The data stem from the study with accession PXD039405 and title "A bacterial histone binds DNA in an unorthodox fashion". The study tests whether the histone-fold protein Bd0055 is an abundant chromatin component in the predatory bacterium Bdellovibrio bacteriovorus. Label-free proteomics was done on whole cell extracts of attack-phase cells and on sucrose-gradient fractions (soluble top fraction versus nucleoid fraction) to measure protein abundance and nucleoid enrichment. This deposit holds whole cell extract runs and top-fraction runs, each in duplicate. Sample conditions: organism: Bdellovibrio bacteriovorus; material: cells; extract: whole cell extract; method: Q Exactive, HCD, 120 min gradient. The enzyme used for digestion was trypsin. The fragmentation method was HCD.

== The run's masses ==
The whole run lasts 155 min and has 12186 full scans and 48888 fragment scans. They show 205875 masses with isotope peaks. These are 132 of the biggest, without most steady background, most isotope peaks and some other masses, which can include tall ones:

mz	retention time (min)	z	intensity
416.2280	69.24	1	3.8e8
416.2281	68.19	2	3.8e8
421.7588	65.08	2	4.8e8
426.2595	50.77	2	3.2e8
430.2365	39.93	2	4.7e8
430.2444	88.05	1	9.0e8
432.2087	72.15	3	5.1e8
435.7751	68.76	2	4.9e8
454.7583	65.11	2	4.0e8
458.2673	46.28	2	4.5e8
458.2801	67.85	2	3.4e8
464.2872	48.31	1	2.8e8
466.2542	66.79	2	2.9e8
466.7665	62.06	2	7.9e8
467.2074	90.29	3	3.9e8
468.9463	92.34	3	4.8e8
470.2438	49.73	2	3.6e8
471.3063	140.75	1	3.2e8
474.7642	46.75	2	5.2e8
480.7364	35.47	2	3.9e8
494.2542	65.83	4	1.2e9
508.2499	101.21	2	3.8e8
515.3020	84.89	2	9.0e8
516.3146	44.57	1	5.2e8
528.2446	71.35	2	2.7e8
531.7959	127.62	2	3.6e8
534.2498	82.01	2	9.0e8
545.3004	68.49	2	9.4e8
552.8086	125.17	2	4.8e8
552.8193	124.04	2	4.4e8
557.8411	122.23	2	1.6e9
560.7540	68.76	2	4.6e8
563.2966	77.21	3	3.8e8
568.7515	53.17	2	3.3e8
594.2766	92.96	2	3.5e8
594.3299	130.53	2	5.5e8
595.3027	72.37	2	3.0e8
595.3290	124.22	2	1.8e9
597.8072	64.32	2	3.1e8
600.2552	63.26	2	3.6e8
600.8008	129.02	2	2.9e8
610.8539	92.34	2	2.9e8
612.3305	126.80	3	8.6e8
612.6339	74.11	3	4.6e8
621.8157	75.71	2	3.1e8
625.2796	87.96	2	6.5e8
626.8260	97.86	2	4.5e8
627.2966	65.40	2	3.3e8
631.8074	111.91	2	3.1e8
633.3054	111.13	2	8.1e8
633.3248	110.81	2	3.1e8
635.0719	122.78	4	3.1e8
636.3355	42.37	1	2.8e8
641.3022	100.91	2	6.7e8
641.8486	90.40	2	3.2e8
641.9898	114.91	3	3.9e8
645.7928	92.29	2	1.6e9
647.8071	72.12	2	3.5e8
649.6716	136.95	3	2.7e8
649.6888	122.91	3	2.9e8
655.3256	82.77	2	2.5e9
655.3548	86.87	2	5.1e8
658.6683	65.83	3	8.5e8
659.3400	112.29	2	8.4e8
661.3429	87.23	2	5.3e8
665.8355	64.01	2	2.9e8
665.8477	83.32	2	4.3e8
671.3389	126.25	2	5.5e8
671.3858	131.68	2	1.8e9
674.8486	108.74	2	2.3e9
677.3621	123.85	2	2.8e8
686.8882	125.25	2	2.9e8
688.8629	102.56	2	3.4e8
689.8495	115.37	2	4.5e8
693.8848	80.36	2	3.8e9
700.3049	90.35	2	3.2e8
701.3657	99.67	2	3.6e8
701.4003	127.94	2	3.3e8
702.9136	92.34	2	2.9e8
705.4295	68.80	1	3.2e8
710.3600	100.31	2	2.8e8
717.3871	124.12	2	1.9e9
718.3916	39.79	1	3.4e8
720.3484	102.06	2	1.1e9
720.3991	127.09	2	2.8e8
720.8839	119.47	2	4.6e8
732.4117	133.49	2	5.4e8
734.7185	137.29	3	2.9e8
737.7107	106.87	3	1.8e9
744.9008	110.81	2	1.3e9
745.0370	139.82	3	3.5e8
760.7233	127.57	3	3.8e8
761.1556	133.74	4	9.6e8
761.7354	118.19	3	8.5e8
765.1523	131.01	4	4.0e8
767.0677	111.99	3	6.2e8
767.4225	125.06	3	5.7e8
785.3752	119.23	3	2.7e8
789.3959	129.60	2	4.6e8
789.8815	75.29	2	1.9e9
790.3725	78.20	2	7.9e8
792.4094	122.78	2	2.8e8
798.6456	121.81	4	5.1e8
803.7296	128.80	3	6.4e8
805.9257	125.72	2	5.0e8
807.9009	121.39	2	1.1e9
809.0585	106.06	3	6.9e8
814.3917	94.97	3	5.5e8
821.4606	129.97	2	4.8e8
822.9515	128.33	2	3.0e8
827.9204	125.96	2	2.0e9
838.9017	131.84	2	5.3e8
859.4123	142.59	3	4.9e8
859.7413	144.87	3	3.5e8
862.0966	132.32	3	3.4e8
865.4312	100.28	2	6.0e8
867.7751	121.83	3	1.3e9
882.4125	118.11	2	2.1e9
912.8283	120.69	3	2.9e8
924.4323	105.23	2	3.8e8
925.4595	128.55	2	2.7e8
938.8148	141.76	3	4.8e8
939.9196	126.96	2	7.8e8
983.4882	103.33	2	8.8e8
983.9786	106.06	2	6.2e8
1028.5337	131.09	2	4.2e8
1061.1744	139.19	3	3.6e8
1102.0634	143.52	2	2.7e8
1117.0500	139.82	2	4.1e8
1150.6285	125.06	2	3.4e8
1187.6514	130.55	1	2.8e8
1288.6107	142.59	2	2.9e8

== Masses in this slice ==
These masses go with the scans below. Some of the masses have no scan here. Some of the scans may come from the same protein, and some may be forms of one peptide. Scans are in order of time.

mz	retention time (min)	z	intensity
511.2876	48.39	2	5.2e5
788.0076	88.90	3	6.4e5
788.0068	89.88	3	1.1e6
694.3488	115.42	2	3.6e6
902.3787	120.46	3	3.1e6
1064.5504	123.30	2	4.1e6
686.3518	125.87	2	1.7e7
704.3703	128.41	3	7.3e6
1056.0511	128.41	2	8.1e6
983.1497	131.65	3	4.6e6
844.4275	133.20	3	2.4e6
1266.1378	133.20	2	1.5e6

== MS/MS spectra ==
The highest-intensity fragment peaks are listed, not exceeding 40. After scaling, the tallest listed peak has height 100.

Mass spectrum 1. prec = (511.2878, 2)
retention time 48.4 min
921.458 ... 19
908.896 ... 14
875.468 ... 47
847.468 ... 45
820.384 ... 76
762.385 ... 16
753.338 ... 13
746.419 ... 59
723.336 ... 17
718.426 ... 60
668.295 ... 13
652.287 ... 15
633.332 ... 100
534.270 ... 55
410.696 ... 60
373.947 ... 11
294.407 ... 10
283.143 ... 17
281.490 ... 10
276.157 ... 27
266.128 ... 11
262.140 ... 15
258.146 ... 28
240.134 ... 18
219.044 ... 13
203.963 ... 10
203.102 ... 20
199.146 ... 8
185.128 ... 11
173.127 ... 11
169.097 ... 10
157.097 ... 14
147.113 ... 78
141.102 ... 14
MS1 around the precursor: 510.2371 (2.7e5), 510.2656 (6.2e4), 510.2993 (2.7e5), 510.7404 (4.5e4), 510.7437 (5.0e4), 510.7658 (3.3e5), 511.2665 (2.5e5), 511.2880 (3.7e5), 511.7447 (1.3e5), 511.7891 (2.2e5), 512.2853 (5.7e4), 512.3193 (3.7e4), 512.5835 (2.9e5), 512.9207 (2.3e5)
Likeliest peptide: FRTEVIEK
Certainty: very likely
Runners-up: n/a
Fragment annotation:
* 147.113 = y1
* 258.146 = y2-H2O
* 276.157 = y2
* 534.270 = b4
* 633.332 = b5
* 718.426 = a6
* 746.419 = b6
* 847.468 = a7
* 875.468 = b7

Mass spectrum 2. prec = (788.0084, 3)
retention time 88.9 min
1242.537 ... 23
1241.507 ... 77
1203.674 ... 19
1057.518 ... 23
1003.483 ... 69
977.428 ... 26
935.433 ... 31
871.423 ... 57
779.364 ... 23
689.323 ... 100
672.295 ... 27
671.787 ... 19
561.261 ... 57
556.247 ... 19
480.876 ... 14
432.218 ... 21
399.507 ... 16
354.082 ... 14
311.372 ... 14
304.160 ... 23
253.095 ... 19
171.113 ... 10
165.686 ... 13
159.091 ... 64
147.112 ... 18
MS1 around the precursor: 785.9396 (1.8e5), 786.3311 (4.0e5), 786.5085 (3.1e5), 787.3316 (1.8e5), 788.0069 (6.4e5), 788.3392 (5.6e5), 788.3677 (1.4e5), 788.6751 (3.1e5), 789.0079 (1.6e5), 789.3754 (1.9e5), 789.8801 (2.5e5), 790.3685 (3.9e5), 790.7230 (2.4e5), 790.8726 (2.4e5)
Likeliest peptide: IGEVHDGDATMDWM(ox)VQEQER
Certainty: very likely
Runners-up: n/a
Fragment annotation:
* 159.091 = imm(W)
* 171.113 = b2
* 304.160 = y2
* 432.218 = y3
* 561.261 = y4
* 672.295 = y5-NH3
* 689.323 = y5
* 871.423 = y7-CH4SO
* 935.433 = y7
* 977.428 = b10-H2O
* 1241.507 = b12

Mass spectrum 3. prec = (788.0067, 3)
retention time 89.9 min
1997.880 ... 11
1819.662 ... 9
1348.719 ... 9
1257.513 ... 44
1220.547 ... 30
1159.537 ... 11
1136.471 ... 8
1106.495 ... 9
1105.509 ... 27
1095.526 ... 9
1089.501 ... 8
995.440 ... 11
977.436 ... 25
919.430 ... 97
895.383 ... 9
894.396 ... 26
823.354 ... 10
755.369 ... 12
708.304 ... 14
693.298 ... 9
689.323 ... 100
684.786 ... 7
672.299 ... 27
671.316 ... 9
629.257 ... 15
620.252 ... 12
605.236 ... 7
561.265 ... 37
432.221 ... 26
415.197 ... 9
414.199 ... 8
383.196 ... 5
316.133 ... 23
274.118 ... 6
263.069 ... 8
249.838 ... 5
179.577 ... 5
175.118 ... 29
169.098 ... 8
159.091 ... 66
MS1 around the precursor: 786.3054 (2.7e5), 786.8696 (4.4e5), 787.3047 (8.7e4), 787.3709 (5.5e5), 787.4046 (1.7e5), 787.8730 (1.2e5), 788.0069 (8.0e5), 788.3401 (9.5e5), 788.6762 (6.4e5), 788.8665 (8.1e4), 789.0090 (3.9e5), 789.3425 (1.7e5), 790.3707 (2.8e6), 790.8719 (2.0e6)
Same precursor as scan 2. A modification may sit on another residue here, which would move the fragments between the two sites. Shared peaks include that scan's y3, y4 and y5.
Likeliest peptide: IGEVHDGDATM(ox)DWMVQEQER
Certainty: near certain
Runners-up: n/a
Fragment annotation:
* 159.091 = imm(W)
* 175.118 = y1
* 263.069 = M(ox)D internal
* 415.197 = y3-NH3
* 432.221 = y3
* 561.265 = y4
* 620.252 = b12-H2O²⁺
* 629.257 = b12²⁺
* 671.316 = y5-H2O
* 672.299 = y5-NH3
* 689.323 = y5
* 823.354 = b8
* 894.396 = b9
* 919.430 = y7
* 977.436 = b10-H2O
* 995.440 = b10
* 1105.509 = y8
* 1220.547 = y9
* 1257.513 = b12

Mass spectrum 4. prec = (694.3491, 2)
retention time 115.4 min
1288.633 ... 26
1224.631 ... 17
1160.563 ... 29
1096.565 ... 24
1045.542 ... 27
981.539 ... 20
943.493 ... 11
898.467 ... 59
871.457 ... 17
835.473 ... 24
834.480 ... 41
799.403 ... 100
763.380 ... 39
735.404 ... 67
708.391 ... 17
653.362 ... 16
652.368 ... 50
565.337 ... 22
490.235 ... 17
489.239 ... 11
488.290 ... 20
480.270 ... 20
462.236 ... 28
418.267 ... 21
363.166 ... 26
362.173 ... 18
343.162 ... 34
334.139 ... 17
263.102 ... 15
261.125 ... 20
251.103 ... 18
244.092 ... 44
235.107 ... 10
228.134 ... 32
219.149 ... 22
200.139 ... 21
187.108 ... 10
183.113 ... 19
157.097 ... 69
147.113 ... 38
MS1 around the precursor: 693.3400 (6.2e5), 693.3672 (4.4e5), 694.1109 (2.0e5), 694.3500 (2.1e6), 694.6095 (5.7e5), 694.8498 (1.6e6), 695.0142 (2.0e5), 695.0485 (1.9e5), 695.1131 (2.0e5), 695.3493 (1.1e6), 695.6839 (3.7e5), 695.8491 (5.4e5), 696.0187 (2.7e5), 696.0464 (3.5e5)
Likeliest peptide: VGADFVM(ox)SFGTIK
Certainty: near certain
Runners-up: n/a
Fragment annotation:
* 147.113 = y1
* 157.097 = b2
* 200.139 = a3
* 228.134 = b3
* 235.107 = SF internal
* 244.092 = GAD internal
* 263.102 = DF internal
* 334.139 = ADF internal
* 343.162 = b4
* 362.173 = DFV internal
* 418.267 = y4
* 462.236 = a5
* 490.235 = b5
* 565.337 = y5
* 652.368 = y6
* 735.404 = y7-CH4SO
* 799.403 = y7
* 898.467 = y8
* 981.539 = y9-CH4SO
* 1045.542 = y9
* 1096.565 = y10-CH4SO
* 1160.563 = y10
* 1224.631 = y12-CH4SO
* 1288.633 = y12

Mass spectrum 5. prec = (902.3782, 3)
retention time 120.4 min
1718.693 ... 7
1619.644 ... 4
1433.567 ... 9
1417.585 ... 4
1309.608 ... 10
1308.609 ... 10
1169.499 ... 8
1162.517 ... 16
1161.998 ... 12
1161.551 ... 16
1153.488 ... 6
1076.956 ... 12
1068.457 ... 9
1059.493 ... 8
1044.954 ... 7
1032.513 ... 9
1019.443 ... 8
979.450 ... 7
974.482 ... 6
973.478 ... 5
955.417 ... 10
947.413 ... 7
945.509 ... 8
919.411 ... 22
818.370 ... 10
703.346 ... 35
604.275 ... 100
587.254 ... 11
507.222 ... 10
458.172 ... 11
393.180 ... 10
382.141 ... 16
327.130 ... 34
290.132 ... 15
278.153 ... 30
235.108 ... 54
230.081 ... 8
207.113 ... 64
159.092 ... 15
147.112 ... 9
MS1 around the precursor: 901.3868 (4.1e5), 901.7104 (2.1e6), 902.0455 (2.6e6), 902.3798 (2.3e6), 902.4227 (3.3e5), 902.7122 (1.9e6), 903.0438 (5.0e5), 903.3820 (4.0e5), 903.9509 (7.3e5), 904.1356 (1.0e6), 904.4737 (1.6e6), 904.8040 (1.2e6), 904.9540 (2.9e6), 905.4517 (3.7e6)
Likeliest peptide: AYM(ox)WDQSGMGDHFEITDVPNDMK at M+2
Certainty: very likely
Runners-up: n/a
Fragment annotation:
* 147.112 = y1
* 159.092 = imm(W)
* 207.113 = a2
* 235.108 = b2
* 278.153 = y2
* 327.130 = PND internal
* 382.141 = b3
* 393.180 = y3
* 458.172 = PNDM internal
* 507.222 = y4
* 587.254 = y5-NH3
* 604.275 = y5
* 703.346 = y6
* 818.370 = y7
* 919.411 = y8
* 1032.513 = y9
* 1068.457 = y19²⁺
* 1161.551 = y10
* 1308.609 = y11
* 1309.608 = y11+i

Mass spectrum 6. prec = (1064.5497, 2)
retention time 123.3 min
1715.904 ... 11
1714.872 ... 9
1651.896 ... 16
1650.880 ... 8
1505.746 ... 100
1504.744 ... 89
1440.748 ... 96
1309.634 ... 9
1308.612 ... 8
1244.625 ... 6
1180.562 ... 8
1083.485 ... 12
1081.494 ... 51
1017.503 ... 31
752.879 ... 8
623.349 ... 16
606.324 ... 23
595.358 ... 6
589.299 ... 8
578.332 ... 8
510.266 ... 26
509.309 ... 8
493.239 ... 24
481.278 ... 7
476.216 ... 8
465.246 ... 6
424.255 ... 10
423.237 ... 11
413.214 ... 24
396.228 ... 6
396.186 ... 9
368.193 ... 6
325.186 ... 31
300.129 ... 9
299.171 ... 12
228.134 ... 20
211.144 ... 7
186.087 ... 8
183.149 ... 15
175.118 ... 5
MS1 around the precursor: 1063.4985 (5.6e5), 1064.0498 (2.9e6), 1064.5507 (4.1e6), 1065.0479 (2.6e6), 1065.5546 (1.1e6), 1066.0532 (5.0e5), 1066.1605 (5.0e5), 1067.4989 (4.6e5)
Likeliest peptide: LNANPIPVQVPIGM(ox)EDTFR at M+1
Certainty: near certain
Runners-up: n/a
Fragment annotation:
* 175.118 = y1
* 183.149 = PI-CO internal
* 186.087 = NA internal
* 211.144 = PI internal
* 228.134 = b2
* 299.171 = b3
* 300.129 = NAN internal
* 325.186 = NPI internal
* 396.186 = b4-NH3
* 413.214 = b4
* 423.237 = y3
* 424.255 = PVQV internal
* 493.239 = b5-NH3
* 510.266 = b5
* 595.358 = a6
* 606.324 = b6-NH3
* 623.349 = b6
* 752.879 = y13²⁺
* 1017.503 = y9-CH4SO
* 1081.494 = y9
* 1180.562 = y10
* 1244.625 = y11-CH4SO
* 1308.612 = y11
* 1440.748 = y13-CH4SO
* 1504.744 = y13
* 1505.746 = y13+i
* 1650.880 = y15-CH4SO
* 1651.896 = y15-CH4SO+i
* 1714.872 = y15

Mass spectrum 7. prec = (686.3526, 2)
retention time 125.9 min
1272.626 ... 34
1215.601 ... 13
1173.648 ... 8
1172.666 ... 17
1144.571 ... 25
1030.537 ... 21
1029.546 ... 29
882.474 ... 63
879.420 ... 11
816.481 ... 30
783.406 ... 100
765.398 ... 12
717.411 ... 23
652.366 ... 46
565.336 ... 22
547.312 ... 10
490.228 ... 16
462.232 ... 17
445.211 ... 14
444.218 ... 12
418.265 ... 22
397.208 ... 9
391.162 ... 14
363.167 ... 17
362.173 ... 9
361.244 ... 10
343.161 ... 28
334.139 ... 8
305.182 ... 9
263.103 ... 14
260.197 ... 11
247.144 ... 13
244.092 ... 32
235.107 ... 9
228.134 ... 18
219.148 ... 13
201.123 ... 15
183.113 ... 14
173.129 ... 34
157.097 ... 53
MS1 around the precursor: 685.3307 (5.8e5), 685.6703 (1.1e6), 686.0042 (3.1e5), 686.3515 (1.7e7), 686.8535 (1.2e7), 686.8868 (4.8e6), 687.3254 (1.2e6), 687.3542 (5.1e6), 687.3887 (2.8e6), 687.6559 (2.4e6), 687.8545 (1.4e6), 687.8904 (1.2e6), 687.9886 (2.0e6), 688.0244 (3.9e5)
Compared with scan 4, this peptide measures about 15.99 Da lighter. Shared peaks include that scan's b2, b3, b4, b5, y4, y5 and y6. Shifted by that mass: scan 4's y7 to 783.406, y8 to 882.474, y9 to 1029.546, y10 to 1144.571, y12 to 1272.626.
Likeliest peptide: VGADFVMSFGTIK
Certainty: near certain
Runners-up: n/a
Fragment annotation:
* 157.097 = b2
* 219.148 = FV-CO internal
* 228.134 = b3
* 235.107 = SF internal
* 244.092 = GAD internal
* 247.144 = FV internal
* 260.197 = y2
* 263.103 = DF internal
* 334.139 = ADF internal
* 343.161 = b4
* 361.244 = y3
* 362.173 = DFV internal
* 391.162 = GADF internal
* 418.265 = y4
* 462.232 = a5
* 490.228 = b5
* 565.336 = y5
* 652.366 = y6
* 765.398 = y7-H2O
* 783.406 = y7
* 882.474 = y8
* 1029.546 = y9
* 1144.571 = y10
* 1215.601 = y11
* 1272.626 = y12

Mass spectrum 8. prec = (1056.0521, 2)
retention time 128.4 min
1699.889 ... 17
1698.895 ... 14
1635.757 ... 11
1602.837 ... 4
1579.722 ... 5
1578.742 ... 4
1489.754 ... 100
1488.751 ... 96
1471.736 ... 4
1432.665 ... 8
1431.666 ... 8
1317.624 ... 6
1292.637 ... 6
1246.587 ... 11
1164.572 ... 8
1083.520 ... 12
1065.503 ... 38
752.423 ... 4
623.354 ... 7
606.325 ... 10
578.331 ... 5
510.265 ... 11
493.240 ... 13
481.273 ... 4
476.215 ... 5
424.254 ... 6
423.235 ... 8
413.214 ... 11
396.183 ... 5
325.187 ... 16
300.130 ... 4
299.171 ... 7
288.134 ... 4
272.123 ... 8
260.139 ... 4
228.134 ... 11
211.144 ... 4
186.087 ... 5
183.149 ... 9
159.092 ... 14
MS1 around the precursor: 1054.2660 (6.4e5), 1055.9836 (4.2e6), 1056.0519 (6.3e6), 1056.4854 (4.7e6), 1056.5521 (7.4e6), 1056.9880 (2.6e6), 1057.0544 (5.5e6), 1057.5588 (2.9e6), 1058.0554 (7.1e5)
Likeliest peptide: LNANPIPVQVPIGMEDTFR
Certainty: near certain
Runners-up: n/a
Fragment annotation:
* 183.149 = PI-CO internal
* 186.087 = NA internal
* 211.144 = PI internal
* 228.134 = b2
* 299.171 = b3
* 300.130 = NAN internal
* 325.187 = NPI internal
* 413.214 = b4
* 423.235 = y3
* 424.254 = PVQV internal
* 493.240 = b5-NH3
* 510.265 = b5
* 606.325 = b6-NH3
* 623.354 = b6
* 1065.503 = y9
* 1164.572 = y10
* 1292.637 = y11
* 1471.736 = y13-NH3
* 1488.751 = y13
* 1489.754 = y13+i
* 1698.895 = y15
* 1699.889 = y15+i
Looks chimeric with: STTWGFNAYSDEYTDLIK, charge 2, m/z 1055.99; its peaks: b4 476.215, y6 752.423, y9 1083.520, y10 1246.587, y11 1317.624, y12 1431.666, y13 1578.742, y14 1635.757

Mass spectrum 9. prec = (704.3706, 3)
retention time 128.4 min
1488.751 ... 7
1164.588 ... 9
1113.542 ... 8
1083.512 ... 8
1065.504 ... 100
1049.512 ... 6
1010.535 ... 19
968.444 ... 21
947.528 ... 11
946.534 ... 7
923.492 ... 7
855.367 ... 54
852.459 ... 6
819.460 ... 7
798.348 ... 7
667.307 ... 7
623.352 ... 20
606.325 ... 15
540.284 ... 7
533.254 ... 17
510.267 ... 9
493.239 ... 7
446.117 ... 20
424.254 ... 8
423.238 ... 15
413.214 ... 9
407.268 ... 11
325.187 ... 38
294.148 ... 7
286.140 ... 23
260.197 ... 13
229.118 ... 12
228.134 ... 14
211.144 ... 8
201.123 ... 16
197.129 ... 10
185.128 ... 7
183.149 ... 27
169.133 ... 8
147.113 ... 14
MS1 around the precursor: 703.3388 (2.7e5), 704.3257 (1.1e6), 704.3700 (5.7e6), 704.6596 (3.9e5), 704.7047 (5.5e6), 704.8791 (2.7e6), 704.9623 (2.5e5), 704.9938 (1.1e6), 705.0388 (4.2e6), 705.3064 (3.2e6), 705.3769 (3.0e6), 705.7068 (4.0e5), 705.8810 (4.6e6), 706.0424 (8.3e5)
Same neutral mass as scan 8, in a different charge state and at about the same time. The peaks in common include scan 8's b2, b4, b5, b6, y3, y9, y10 and y13.
Likeliest peptide: LNANPIPVQVPIGMEDTFR
Certainty: near certain
Runners-up: n/a
Fragment annotation:
* 169.133 = PV-CO internal
* 183.149 = PI-CO internal
* 197.129 = PV internal
* 211.144 = PI internal
* 228.134 = b2
* 325.187 = NPI internal
* 407.268 = PIPV internal
* 413.214 = b4
* 423.238 = y3
* 424.254 = PVQV internal
* 493.239 = b5-NH3
* 510.267 = b5
* 533.254 = y9²⁺
* 606.325 = b6-NH3
* 623.352 = b6
* 667.307 = y5
* 798.348 = y6
* 819.460 = b8
* 855.367 = y7
* 947.528 = b9
* 968.444 = y8
* 1065.504 = y9
* 1164.588 = y10
* 1488.751 = y13

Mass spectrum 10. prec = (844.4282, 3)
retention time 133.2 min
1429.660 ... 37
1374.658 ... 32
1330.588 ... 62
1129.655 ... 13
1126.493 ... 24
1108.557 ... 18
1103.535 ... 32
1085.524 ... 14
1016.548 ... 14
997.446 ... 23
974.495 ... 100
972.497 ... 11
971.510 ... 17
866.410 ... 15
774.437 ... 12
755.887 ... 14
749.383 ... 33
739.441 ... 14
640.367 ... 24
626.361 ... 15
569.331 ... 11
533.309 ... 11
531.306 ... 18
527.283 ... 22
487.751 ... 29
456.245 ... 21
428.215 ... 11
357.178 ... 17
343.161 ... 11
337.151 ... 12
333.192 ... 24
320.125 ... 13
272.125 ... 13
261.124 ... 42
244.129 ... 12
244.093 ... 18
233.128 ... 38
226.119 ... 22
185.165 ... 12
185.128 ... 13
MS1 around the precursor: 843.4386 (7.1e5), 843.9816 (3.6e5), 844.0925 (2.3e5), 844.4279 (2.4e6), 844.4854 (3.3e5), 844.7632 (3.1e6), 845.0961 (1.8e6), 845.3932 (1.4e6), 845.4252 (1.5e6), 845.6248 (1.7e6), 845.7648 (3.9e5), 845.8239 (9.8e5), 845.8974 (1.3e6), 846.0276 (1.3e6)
Likeliest peptide: VLDGAIAVFDGVN(deam)GVEPQSETVWK
Certainty: very likely
Runners-up: n/a
Fragment annotation:
* 185.165 = a2
* 244.093 = DGA internal
* 272.125 = DGV internal
* 320.125 = FDG internal
* 333.192 = y2
* 357.178 = LDGA internal
* 456.245 = b5
* 487.751 = y8²⁺
* 533.309 = y4
* 569.331 = b6
* 640.367 = b7
* 739.441 = b8
* 749.383 = y6
* 974.495 = y8
* 1085.524 = y9-H2O
* 1103.535 = y9
* 1374.658 = y12

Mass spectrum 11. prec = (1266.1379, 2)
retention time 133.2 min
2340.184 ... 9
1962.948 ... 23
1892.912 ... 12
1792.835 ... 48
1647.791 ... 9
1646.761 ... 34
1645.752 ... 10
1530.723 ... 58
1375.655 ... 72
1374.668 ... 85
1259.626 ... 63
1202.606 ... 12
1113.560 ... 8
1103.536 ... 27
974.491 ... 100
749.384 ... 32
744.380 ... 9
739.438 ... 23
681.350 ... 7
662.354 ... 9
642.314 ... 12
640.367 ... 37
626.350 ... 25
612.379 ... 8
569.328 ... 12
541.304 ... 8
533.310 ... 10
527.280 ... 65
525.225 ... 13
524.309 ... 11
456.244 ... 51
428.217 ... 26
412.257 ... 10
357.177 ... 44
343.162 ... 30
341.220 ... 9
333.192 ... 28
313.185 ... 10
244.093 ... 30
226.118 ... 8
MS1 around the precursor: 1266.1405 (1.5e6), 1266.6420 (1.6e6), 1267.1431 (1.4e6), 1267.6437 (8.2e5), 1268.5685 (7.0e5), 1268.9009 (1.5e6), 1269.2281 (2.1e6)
The same neutral mass as scan 10, at another charge and at about the same time. The peaks in common include that scan's b7, b8, y2, y4, y6, y8, y9 and y12.
Likeliest peptide: VLDGAIAVFDGVN(deam)GVEPQSETVWK
Certainty: near certain
Runners-up: n/a
Fragment annotation:
* 226.118 = PQ internal
* 244.093 = DGA internal
* 313.185 = GAIA internal
* 333.192 = y2
* 357.177 = LDGA internal
* 456.244 = b5
* 533.310 = y4
* 569.328 = b6
* 640.367 = b7
* 642.314 = PQSETV internal
* 662.354 = y5
* 739.438 = b8
* 749.384 = y6
* 974.491 = y8
* 1103.536 = y9
* 1202.606 = y10
* 1259.626 = y11
* 1374.668 = y12
* 1530.723 = y14
* 1645.752 = y15
* 1792.835 = y16
* 1962.948 = y18

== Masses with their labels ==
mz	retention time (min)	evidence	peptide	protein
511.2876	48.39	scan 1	FRTEVIEK	fusA1
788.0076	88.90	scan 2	IGEVHDGDATMDWM(ox)VQEQER	fusA1
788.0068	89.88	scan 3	IGEVHDGDATM(ox)DWMVQEQER	fusA1
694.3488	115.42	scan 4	VGADFVM(ox)SFGTIK	fusA1
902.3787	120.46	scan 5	AYM(ox)WDQSGMGDHFEITDVPNDMK at M+2	fusA1
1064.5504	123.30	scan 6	LNANPIPVQVPIGM(ox)EDTFR at M+1	fusA1
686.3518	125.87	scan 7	VGADFVMSFGTIK	fusA1
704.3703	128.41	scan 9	LNANPIPVQVPIGMEDTFR	fusA1
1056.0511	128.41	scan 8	LNANPIPVQVPIGMEDTFR	fusA1
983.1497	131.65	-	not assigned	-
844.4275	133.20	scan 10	VLDGAIAVFDGVN(deam)GVEPQSETVWK	fusA1
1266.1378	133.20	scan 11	VLDGAIAVFDGVN(deam)GVEPQSETVWK	fusA1

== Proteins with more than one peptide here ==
- Scans 1, 2, 3, 4, 5, 6, 7, 8, 9, 10 and 11: 6 peptides of Elongation factor G 1 (fusA1, Q6MJ13). These scans cover residues 45-64, 103-126, 145-157, 160-178, 188-210 and 216-223 of its 701 residues.